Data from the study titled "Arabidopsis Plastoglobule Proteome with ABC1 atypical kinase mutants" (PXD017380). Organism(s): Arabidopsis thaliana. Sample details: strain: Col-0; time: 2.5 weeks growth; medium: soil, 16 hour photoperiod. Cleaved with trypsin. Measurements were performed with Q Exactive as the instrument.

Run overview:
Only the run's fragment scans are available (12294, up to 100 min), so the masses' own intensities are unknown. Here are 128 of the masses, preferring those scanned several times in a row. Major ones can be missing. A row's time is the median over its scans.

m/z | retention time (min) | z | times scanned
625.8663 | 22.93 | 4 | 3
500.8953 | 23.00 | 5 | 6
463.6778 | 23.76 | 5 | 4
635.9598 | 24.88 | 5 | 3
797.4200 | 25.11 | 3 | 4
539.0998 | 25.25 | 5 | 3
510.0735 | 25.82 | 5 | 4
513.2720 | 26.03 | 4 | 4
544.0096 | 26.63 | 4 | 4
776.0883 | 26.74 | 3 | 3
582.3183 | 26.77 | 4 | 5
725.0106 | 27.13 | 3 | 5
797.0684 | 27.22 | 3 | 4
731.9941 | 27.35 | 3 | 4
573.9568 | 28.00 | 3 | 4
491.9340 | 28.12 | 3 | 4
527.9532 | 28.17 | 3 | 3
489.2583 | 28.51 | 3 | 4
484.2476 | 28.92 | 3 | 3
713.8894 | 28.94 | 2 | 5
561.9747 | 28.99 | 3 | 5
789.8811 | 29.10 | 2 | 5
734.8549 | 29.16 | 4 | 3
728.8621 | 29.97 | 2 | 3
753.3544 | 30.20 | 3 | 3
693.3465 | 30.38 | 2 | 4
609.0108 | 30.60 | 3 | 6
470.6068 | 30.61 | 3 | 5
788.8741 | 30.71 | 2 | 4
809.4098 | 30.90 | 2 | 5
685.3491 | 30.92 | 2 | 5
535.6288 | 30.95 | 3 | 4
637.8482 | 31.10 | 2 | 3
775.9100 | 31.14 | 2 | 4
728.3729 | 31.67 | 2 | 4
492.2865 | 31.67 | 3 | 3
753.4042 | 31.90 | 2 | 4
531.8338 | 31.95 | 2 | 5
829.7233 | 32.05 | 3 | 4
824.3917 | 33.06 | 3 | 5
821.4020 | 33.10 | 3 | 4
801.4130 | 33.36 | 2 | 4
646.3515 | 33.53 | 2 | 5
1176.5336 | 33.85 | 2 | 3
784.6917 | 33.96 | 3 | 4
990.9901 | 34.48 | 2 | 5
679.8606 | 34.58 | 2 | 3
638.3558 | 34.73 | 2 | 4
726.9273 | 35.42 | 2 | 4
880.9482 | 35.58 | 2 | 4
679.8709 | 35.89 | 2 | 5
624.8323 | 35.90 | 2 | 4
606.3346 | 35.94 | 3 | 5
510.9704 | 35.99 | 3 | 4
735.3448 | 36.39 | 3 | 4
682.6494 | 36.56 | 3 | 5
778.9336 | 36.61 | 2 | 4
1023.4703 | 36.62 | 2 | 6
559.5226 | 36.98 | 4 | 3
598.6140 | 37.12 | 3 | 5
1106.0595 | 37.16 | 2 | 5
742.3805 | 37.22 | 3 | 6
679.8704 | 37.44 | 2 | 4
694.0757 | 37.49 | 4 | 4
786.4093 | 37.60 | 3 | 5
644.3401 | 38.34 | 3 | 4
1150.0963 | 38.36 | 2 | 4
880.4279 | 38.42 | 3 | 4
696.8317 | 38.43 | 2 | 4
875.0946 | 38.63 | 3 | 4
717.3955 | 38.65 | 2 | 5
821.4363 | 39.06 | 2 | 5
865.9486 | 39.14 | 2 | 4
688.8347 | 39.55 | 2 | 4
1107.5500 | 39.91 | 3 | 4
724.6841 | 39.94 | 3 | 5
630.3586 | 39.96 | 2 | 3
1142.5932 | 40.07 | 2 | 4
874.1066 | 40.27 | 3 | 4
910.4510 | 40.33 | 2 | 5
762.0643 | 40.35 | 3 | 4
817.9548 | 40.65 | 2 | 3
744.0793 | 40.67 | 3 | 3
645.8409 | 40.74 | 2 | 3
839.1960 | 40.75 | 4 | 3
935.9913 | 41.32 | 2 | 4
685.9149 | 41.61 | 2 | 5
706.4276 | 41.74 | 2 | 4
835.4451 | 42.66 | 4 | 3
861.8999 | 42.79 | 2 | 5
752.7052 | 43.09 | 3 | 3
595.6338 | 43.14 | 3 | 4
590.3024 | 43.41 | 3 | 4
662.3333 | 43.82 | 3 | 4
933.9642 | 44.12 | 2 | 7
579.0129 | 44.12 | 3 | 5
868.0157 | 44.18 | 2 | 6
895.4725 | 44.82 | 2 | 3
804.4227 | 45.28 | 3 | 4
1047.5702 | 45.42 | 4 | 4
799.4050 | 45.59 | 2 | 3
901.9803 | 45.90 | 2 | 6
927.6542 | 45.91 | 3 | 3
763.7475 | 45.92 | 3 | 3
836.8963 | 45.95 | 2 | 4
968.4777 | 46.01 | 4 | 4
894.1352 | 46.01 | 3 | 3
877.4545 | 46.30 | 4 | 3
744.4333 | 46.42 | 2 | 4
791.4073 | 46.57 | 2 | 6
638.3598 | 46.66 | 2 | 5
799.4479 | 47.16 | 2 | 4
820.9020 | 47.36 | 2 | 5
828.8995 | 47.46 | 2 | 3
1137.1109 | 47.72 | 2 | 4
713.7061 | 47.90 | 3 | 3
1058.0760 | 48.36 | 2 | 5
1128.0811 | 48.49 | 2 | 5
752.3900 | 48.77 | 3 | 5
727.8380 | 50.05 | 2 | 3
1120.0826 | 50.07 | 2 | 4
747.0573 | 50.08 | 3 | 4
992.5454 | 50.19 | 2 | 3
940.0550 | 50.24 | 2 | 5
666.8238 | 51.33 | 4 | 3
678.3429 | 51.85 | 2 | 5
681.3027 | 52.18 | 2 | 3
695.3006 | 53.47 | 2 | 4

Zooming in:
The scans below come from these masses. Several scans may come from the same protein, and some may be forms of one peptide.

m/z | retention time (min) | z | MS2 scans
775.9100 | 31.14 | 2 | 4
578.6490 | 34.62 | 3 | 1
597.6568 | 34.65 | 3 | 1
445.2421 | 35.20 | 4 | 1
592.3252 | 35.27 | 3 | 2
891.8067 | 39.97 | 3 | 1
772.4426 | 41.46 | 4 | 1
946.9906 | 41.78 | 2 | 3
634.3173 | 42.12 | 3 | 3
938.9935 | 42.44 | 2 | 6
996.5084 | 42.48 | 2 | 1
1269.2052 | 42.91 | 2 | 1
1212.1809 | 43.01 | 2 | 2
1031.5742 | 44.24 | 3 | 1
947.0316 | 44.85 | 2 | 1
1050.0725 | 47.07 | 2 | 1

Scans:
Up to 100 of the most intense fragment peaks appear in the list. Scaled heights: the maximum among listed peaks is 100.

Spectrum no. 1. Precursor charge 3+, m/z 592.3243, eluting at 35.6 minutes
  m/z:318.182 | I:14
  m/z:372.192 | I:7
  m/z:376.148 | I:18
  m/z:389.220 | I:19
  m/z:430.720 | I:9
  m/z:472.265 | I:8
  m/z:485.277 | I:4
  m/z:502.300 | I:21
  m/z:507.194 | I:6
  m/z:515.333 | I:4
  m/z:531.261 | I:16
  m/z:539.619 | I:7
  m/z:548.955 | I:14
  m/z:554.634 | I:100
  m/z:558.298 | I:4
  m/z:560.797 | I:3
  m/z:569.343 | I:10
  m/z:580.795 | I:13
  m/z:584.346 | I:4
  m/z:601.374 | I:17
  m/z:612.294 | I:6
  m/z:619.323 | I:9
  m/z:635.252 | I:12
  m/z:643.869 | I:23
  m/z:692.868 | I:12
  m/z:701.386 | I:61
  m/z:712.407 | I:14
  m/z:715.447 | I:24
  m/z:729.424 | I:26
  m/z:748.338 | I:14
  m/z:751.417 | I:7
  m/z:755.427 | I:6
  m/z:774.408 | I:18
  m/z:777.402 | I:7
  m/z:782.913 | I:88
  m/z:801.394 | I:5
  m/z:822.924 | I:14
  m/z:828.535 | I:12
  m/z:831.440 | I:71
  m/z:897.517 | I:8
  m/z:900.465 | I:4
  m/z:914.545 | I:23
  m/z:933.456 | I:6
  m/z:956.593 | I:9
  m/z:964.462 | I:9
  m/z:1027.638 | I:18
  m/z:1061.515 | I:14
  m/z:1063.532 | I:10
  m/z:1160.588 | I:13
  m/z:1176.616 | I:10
Labelled peaks:
y3: 318.182
y4: 389.220
y5: 502.300
y6: 601.374
y7: 729.424
y8: 914.545
y9: 1027.638
y11++: 643.869
y12++: 701.386
y13++: 782.913
y14++: 831.440
y14+++: 554.634
b6: 748.338
y4-NH3: 372.192
y5-NH3: 485.277
y6-NH3: 584.346
y7-NH3: 712.407
y8-NH3: 897.517
y12-NH3++: 692.868
y13-NH3++: 774.408
y14-NH3++: 822.924
b13-H2O++: 777.402
internal PYDM: 507.194
internal PYDMQ: 635.252
ID: IPYDMQLK[Carbamidomethyl]QVLANGK
How sure: probable

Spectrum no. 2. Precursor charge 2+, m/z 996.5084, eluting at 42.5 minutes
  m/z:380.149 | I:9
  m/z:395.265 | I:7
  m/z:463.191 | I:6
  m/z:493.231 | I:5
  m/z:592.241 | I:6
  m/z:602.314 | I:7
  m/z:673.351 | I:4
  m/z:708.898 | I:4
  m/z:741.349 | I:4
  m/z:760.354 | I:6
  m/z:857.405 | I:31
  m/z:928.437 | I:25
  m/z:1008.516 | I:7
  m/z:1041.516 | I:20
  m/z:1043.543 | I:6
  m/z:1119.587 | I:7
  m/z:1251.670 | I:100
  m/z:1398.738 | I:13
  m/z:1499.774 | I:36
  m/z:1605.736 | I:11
Labelled peaks:
y7: 760.354
y8: 857.405
y9: 928.437
y10: 1041.516
y12: 1251.670
y13: 1398.738
y14: 1499.774
b3: 380.149
b4: 493.231
b6: 741.349
internal PILA: 395.265
ID: YSEITFPILAPDPATNKD
How sure: probable

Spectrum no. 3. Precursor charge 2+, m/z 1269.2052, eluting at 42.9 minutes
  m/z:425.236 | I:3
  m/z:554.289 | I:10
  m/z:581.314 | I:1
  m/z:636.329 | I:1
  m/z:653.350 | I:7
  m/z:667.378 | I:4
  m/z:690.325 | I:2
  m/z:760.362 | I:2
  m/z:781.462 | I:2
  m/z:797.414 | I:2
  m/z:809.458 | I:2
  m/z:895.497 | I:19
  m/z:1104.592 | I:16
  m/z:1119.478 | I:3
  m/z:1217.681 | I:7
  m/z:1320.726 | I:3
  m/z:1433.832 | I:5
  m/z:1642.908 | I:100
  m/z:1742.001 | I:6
Labelled peaks:
y10: 1104.592
y11: 1217.681
y15: 1642.908
y16: 1742.001
b5: 554.289
b6: 667.378
b8: 895.497
b12: 1320.726
internal PVDIEV: 653.350
ID: NKPVDIEVPQTVLPDTVFEAVVK
How sure: probable

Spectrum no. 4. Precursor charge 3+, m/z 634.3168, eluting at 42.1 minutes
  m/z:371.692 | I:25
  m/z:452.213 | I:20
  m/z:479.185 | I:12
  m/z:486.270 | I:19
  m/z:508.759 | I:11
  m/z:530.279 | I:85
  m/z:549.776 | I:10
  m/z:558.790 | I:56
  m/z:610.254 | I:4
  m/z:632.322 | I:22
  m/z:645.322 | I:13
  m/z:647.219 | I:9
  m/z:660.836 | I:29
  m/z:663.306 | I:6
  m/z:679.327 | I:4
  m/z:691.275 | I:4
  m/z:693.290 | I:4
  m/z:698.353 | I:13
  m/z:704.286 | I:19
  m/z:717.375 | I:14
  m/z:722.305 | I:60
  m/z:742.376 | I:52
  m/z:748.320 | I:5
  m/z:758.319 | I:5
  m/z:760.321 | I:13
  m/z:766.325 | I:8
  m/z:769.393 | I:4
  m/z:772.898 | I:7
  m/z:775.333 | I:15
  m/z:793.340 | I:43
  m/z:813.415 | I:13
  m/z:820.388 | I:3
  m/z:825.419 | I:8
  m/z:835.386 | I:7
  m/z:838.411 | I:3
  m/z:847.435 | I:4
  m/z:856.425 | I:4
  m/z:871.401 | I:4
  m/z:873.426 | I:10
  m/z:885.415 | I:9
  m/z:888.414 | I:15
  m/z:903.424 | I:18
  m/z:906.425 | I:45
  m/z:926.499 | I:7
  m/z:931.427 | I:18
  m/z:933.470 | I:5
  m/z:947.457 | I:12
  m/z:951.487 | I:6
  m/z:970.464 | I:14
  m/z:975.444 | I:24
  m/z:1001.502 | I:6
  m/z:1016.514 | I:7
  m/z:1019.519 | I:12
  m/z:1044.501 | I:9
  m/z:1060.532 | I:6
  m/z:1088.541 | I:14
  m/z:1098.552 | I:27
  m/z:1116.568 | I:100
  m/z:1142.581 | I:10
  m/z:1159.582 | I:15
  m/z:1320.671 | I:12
Labelled peaks:
y6: 645.322
y7: 742.376
y7++: 371.692
y8: 813.415
y9: 926.499
b8: 975.444
ID: YSEITFPILAPDPATNK + an aluminium ion in place of three protons (+23.958 Da) (site open)
How sure: possible

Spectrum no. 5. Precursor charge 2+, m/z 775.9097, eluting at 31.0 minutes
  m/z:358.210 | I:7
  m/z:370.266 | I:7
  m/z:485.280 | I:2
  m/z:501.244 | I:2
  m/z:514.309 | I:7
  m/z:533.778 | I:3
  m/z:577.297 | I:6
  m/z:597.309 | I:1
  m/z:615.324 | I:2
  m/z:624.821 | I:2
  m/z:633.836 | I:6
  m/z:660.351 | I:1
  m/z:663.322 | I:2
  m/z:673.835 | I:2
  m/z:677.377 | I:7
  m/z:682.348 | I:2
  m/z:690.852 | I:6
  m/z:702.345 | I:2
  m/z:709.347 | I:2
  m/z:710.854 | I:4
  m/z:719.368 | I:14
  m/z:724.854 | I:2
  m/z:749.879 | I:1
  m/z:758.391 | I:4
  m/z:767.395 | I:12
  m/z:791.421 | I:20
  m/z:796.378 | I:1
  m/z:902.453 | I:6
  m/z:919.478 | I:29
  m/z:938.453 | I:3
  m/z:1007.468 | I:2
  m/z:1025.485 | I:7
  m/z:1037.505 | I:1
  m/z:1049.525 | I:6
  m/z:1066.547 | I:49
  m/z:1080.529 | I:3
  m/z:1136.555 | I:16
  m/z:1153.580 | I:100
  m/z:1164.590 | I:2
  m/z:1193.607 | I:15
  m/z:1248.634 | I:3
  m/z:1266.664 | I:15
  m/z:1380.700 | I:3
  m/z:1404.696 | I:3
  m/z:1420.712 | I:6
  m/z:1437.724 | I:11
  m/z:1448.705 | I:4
Labelled peaks:
y3: 358.210
y4: 514.309
y5: 677.377
y6: 791.421
y7: 919.478
y8: 1066.547
y8++: 533.778
y9: 1153.580
y9++: 577.297
y10: 1266.664
y10++: 633.836
y11: 1380.700
y11++: 690.852
y12: 1437.724
y12++: 719.368
b5: 485.280
b9: 1037.505
b10: 1193.607
b10++: 597.309
b12: 1404.696
y5-NH3: 660.351
y7-NH3: 902.453
y8-NH3: 1049.525
y9-NH3: 1136.555
y10-H2O++: 624.821
y11-NH3++: 682.348
y12-NH3: 1420.712
y12-NH3++: 710.854
b6-NH3: 615.324
prec-NH3++: 767.395
ID: IGNLSFQNYRPNK
How sure: confident

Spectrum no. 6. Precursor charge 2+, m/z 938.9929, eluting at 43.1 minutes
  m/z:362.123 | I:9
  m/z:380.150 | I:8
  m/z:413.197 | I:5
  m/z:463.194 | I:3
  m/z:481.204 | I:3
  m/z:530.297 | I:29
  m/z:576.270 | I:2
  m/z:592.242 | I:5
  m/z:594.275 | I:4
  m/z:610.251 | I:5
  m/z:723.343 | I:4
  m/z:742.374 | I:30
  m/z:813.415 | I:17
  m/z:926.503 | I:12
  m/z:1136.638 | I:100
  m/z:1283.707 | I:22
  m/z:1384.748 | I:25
Compared with scan 2, the neutral mass is about 115.03 Da lighter. Shared peaks include scan 2's b3. Shifted by that mass: that scan's y8 to 742.374 (y7 here), y9 to 813.415 (y8 here), y10 to 926.503 (y9 here), y12 to 1136.638 (y11 here), y13 to 1283.707 (y12 here).
Labelled peaks:
y5: 530.297
y7: 742.374
y8: 813.415
y9: 926.503
y11: 1136.638
y12: 1283.707
y13: 1384.748
b3: 380.150
b5: 594.275
b5-H2O: 576.270
b6-H2O: 723.343
ID: YSEITFPILAPDPATNK
How sure: confident

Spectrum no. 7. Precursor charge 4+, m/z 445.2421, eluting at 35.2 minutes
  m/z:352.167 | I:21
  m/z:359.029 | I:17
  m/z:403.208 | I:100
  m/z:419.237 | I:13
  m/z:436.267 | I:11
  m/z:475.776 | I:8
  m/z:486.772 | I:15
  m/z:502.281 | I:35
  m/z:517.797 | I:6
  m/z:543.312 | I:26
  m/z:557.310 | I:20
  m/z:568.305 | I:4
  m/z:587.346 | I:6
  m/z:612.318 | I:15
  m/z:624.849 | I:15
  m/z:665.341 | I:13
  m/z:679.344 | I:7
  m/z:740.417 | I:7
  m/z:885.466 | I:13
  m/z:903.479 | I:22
Labelled peaks:
y4: 403.208
y5: 502.281
y6: 665.341
b3: 352.167
b5: 612.318
b6: 740.417
b7: 903.479
b9++: 557.310
b7-H2O: 885.466
ID: DVHFLKYPIYVGGNR
How sure: confident

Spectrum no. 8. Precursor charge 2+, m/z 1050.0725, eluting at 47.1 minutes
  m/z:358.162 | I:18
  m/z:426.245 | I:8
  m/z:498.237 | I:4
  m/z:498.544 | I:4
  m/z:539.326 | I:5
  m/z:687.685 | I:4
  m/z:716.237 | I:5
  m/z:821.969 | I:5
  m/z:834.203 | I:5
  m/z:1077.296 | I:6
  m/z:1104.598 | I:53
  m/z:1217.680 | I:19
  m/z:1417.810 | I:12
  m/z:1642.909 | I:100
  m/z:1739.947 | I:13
Relative to scan 3, this peptide measures about 438.27 Da lighter. Recurring here: that scan's y10, y11 and y15.
Labelled peaks:
y10: 1104.598
y11: 1217.680
y13: 1417.810
y15: 1642.909
b3: 358.162
ID: DIEVPQTVLPDTVFEAVVK
How sure: probable

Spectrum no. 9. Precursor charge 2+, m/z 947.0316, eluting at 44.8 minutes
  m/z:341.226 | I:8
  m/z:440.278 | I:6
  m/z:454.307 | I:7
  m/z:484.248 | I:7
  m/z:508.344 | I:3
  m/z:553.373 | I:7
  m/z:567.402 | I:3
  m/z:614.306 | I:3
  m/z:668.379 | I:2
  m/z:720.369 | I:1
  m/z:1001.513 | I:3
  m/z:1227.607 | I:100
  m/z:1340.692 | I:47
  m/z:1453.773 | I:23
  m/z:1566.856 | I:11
Labelled peaks:
y4: 484.248
y6: 668.379
y9: 1001.513
y11: 1227.607
y11++: 614.306
y12: 1340.692
y13: 1453.773
y14: 1566.856
b6: 553.373
ID: VGAVLILPEGFELAPPDR
How sure: probable

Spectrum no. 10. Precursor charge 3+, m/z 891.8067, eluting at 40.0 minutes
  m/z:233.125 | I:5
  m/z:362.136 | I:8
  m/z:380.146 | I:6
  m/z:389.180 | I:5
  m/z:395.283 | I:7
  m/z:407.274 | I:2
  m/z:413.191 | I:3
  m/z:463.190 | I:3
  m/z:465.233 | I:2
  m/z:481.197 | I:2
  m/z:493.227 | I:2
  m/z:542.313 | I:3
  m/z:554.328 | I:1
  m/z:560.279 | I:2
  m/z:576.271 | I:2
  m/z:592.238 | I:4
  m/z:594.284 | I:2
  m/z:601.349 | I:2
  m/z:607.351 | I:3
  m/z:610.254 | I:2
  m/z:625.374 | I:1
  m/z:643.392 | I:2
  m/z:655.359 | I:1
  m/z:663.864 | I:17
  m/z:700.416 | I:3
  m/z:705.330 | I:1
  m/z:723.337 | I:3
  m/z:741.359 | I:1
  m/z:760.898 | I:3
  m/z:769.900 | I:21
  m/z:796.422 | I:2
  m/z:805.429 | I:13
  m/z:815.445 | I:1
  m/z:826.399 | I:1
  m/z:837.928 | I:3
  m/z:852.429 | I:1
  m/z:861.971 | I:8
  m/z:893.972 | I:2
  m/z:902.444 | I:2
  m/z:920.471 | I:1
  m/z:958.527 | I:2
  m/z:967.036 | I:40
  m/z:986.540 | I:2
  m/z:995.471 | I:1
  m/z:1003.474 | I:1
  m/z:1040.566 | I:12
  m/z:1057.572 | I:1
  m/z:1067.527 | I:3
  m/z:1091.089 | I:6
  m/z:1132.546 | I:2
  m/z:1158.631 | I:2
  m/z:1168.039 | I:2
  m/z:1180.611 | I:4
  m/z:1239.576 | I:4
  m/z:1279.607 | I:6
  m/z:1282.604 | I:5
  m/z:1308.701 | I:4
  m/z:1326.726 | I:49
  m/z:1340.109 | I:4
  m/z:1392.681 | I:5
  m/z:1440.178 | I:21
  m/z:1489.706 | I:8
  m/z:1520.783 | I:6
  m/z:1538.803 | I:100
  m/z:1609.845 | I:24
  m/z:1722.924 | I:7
Against scan 2, this peptide measures about 681.40 Da heavier. Shared peaks include scan 2's b3, b4 and b6. Shifted by that mass: scan 2's y8 to 1538.803 (y13 here), y9 to 1609.845 (y14 here), y10 to 1722.924 (y15 here).
Labelled peaks:
y4: 601.349
y5: 700.416
y6: 815.445
y8: 1057.572
y9: 1158.631
y11: 1326.726
y11++: 663.864
y13: 1538.803
y13++: 769.900
y14: 1609.845
y14++: 805.429
y15: 1722.924
y15++: 861.971
y17++: 967.036
y18++: 1040.566
y19++: 1091.089
b3: 380.146
b4: 493.227
b5: 594.284
b6: 741.359
y11-H2O: 1308.701
y11-NH3++: 655.359
y13-H2O: 1520.783
y13-H2O++: 760.898
y14-H2O++: 796.422
y17-NH3++: 958.527
b3-H2O: 362.136
b5-H2O: 576.271
b6-H2O: 723.337
a4: 465.233
internal PILAPD: 607.351
ID: YSEITFPILAPDPATNKDVH[Carbamidomethyl]FLK
How sure: likely

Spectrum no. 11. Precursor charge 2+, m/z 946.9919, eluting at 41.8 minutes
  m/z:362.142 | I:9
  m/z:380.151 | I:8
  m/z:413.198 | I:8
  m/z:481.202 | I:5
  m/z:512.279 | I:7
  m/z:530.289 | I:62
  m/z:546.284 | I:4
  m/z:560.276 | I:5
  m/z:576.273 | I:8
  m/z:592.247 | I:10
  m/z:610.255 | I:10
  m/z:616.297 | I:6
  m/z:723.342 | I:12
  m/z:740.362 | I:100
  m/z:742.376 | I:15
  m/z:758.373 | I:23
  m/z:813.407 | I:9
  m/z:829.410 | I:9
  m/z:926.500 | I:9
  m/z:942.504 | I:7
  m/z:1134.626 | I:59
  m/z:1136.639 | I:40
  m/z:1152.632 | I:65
Labelled peaks:
y5: 530.289
y7: 758.373
y8: 829.410
y9: 942.504
y11: 1152.632
b3: 380.151
y5-H2O: 512.279
y7-H2O: 740.362
y11-H2O: 1134.626
b3-H2O: 362.142
b5-H2O: 576.273
b6-H2O: 723.342
ID: YSEITFPILAP[Oxidation]DPATNK
How sure: unlikely
Next best: YSEITFP[Oxidation]ILAPDPATNK (unlikely)
The site of the modification is ambiguous.

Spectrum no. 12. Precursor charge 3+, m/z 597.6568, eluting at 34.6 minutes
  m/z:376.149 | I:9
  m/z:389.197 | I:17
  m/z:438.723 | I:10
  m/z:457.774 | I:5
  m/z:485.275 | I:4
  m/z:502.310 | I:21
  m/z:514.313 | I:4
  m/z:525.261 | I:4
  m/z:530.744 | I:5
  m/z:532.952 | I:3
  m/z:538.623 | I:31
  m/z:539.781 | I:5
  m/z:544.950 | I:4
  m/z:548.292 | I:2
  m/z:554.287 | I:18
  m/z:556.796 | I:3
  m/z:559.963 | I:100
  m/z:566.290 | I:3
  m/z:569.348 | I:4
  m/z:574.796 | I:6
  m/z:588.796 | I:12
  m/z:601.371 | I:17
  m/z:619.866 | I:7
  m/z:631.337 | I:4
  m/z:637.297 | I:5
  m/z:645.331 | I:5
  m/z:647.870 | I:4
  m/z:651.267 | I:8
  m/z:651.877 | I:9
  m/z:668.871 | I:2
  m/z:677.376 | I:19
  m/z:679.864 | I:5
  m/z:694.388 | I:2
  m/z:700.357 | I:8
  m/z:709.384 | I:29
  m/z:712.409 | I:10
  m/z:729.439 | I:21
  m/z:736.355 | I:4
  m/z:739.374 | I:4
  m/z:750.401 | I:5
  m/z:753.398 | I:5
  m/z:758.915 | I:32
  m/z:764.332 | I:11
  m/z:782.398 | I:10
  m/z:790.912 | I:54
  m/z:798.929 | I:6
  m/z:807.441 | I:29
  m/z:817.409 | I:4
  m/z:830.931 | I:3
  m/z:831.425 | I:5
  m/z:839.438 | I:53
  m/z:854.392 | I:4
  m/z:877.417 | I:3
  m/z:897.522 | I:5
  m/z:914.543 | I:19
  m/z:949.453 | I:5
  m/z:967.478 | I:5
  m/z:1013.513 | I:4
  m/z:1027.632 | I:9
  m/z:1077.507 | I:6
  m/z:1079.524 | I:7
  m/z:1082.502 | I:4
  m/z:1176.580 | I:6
Compared with scan 1, the neutral mass is about 16.00 Da heavier. Shared peaks include scan 1's y6, y7, y8 and y9. Moved by the same mass, divided by the ion's charge: that scan's b6 to 764.332, y12++ to 709.384, y13++ to 790.912, y14++ to 839.438, y14+++ to 559.963.
Labelled peaks:
y6: 601.371
y7: 729.439
y8: 914.543
y8++: 457.774
y9: 1027.632
y9++: 514.313
y12++: 709.384
y13++: 790.912
y14++: 839.438
y14+++: 559.963
b6: 764.332
b7: 877.417
b10++: 645.331
y5-NH3: 485.275
y7-NH3: 712.409
y8-NH3: 897.522
y12-CH4SO++: 677.376
y13-CH4SO++: 758.915
y13-NH3++: 782.398
y14-CH4SO++: 807.441
y14-NH3++: 830.931
y14-NH3++ M+1: 831.425
ID: IPYDM[Oxidation]QLK[Carbamidomethyl]QVLANGK
How sure: probable

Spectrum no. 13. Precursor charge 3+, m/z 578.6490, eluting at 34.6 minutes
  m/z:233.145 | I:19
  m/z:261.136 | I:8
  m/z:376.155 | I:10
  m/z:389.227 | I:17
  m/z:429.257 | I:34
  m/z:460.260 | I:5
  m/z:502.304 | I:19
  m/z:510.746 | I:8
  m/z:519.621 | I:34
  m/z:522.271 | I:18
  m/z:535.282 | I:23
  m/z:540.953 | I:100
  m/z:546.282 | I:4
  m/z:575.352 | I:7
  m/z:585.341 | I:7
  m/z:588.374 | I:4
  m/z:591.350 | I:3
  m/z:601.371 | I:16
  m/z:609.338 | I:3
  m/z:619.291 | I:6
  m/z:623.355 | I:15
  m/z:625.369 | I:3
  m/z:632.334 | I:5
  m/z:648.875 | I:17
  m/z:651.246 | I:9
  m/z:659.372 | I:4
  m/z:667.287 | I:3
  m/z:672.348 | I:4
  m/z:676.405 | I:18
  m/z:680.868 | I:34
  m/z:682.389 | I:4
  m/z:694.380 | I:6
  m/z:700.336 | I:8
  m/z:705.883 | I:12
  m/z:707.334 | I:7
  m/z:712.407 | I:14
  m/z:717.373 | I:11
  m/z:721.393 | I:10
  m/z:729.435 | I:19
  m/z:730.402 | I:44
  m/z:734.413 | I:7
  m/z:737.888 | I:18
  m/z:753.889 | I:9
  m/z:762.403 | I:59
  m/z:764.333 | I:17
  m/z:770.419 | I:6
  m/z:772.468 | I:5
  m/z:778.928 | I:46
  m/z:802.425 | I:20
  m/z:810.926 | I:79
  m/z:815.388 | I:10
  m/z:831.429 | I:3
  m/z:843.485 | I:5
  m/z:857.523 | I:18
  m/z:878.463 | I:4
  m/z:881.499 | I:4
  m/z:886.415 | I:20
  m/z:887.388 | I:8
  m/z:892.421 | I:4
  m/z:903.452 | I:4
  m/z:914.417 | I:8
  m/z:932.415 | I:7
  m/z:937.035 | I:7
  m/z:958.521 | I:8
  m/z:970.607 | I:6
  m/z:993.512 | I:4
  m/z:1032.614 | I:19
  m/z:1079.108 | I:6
Against scan 12, the neutral mass is about 57.02 Da lighter. The peaks in common include that scan's b6, y6 and y7. Shifted by that mass, divided by the ion's charge: that scan's y8 to 857.523, y8++ to 429.257, y9 to 970.607, y12++ to 680.868, y13++ to 762.403.
Labelled peaks:
y5: 502.304
y6: 601.371
y7: 729.435
y8: 857.523
y8++: 429.257
y9: 970.607
y11++: 623.355
y12++: 680.868
y13++: 762.403
y14++: 810.926
y14+++: 540.953
b6: 764.333
y7-NH3: 712.407
y12-NH3++: 672.348
y13-CH4SO++: 730.402
y13-NH3++: 753.889
y14-CH4SO++: 778.928
y14-NH3++: 802.425
b6-CH4SO: 700.336
internal PYDM[Oxidation]Q: 651.246
ID: IPYDM[Oxidation]QLKQVLANGK
How sure: confident

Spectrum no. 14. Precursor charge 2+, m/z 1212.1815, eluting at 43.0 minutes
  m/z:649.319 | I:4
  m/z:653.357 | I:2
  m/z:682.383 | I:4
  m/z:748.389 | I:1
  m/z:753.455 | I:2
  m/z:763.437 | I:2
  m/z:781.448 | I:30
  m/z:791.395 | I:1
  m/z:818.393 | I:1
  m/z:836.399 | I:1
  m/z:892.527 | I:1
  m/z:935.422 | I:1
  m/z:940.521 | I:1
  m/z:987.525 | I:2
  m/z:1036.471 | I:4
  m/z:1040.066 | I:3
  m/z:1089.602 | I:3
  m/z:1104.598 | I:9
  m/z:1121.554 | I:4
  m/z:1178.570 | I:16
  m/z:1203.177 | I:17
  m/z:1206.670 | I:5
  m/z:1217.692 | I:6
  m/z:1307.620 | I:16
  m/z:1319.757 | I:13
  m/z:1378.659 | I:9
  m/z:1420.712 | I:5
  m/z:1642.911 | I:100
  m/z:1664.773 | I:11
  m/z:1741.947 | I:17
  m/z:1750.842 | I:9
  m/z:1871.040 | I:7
Compared with scan 3, the neutral mass is about 114.05 Da lighter. Shared peaks include that scan's y10, y11 and y15. Moved by the same mass: scan 3's b8 to 781.448 (b7 here), b12 to 1206.670 (b11 here).
Labelled peaks:
y8: 892.527
y10: 1104.598
y11: 1217.692
y15: 1642.911
y16: 1741.947
y17: 1871.040
b6: 682.383
b7: 781.448
b11: 1206.670
b12: 1319.757
b19++: 1040.066
b20++: 1089.602
b7-H2O: 763.437
a7: 753.455
prec-H2O++: 1203.177
internal PVDIEV: 653.357
ID: KPVDIEVPQTVLPDTVFEAVVK
How sure: probable

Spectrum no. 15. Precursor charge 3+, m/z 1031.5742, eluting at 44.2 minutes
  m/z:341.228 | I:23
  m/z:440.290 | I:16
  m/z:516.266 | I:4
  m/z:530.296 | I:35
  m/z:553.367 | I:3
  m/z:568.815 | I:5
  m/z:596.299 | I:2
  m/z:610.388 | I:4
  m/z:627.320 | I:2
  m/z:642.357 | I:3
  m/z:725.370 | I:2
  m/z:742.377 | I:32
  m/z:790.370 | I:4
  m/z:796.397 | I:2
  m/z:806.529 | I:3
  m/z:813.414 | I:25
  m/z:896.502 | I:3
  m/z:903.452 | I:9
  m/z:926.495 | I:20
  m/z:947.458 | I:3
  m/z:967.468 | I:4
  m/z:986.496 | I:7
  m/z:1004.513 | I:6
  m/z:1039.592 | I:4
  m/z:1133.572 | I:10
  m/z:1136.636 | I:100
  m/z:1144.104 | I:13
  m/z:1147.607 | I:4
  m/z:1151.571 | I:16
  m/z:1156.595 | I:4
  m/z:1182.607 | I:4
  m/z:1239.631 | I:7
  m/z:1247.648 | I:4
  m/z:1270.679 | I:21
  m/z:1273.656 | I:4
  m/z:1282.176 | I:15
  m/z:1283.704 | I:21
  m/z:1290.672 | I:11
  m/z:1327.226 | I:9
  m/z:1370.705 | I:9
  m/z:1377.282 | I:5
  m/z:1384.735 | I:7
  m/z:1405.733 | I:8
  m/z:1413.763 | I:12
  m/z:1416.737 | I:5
Compared with scan 6, the neutral mass is about 1215.73 Da heavier. Shared peaks include that scan's y5, y7, y8, y9, y11, y12 and y13.
Labelled peaks:
y5: 530.296
y7: 742.377
y8: 813.414
y9: 926.495
y10: 1039.592
y11: 1136.636
y11++: 568.815
y12: 1283.704
y12++: 642.357
y13: 1384.735
y21++: 1144.104
y24++: 1270.679
y25++: 1327.226
b4: 440.290
b5: 553.367
b6: 610.388
b8: 806.529
y6-H2O: 627.320
y8-NH3: 796.397
b17-H2O++: 896.502
ID: NILVIGPVPGQKYSEITFPILAPDPATNK
How sure: probable

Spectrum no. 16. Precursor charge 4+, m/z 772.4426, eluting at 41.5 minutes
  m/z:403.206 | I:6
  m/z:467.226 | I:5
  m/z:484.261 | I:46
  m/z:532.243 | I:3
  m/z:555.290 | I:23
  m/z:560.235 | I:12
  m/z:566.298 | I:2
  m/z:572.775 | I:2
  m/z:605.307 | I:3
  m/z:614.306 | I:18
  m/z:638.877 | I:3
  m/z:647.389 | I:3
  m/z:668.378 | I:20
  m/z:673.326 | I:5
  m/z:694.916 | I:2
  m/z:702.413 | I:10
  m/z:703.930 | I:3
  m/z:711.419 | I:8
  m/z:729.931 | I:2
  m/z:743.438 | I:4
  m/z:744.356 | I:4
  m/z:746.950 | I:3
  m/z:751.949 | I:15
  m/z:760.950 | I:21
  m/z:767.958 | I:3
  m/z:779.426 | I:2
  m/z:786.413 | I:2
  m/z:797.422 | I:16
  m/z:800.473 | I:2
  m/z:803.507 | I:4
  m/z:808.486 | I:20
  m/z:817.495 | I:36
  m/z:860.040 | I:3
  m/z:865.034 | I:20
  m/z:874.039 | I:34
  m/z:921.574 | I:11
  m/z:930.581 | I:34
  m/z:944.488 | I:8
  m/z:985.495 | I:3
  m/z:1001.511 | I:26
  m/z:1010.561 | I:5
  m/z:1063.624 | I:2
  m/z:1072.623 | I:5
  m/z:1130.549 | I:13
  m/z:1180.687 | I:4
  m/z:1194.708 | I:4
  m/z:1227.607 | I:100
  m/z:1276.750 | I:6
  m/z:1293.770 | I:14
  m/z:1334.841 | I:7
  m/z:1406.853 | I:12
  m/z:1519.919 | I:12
Relative to scan 9, the neutral mass is about 1193.69 Da heavier. The peaks in common include that scan's y6, y9, y11 and y11++.
Labelled peaks:
y5: 555.290
y6: 668.378
y7: 797.422
y8: 944.488
y9: 1001.511
y10: 1130.549
y11: 1227.607
y11++: 614.306
b7: 711.419
b12: 1194.708
b13: 1293.770
b13++: 647.389
b16++: 760.950
b17++: 817.495
b18++: 874.039
b19++: 930.581
y4-NH3: 467.226
y11-H2O++: 605.307
b6-NH3: 566.298
b11-NH3: 1063.624
b13-NH3: 1276.750
b13-NH3++: 638.877
b15-H2O++: 702.413
b16-H2O++: 751.949
b17-H2O++: 808.486
b18-H2O++: 865.034
b19-H2O++: 921.574
internal PEGFE: 560.235
internal PEGFEL: 673.326
ID: QVLANGKKGALNVGAVLILPEGFELAPPDR
How sure: probable

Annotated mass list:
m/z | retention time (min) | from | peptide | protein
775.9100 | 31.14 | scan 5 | IGNLSFQNYRPNK | petA
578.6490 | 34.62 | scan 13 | IPYDM[Oxidation]QLKQVLANGK | petA
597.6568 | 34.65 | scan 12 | IPYDM[Oxidation]QLK[Carbamidomethyl]QVLANGK | petA
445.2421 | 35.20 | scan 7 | DVHFLKYPIYVGGNR | petA
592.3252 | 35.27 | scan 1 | IPYDMQLK[Carbamidomethyl]QVLANGK | petA
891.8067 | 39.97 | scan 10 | YSEITFPILAPDPATNKDVH[Carbamidomethyl]FLK (uncertain) | petA, if the peptide is right
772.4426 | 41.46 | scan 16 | QVLANGKKGALNVGAVLILPEGFELAPPDR | petA
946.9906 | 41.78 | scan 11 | YSEITFPILAP[Oxidation]DPATNK (only a guess) | petA, if the peptide is right
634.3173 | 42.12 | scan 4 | YSEITFPILAPDPATNK + an aluminium ion in place of three protons (+23.958 Da) (site open) (only a guess) | petA, if the peptide is right
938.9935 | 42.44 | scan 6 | YSEITFPILAPDPATNK | petA
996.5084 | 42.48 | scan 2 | YSEITFPILAPDPATNKD | petA
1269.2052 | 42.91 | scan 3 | NKPVDIEVPQTVLPDTVFEAVVK | petA
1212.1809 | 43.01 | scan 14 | KPVDIEVPQTVLPDTVFEAVVK | petA
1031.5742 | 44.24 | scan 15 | NILVIGPVPGQKYSEITFPILAPDPATNK | petA
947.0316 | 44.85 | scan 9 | VGAVLILPEGFELAPPDR | petA
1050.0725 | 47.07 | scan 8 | DIEVPQTVLPDTVFEAVVK | petA

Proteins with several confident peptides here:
- Scans 1, 2, 3, 5, 6, 7, 8, 9, 12, 13, 14, 15 and 16: 11 peptides of Cytochrome f (petA, P56771). These scans cover residues 63-123, 132-144 and 146-189 of its 320 residues. Scans 4, 10 and 11 may belong here too.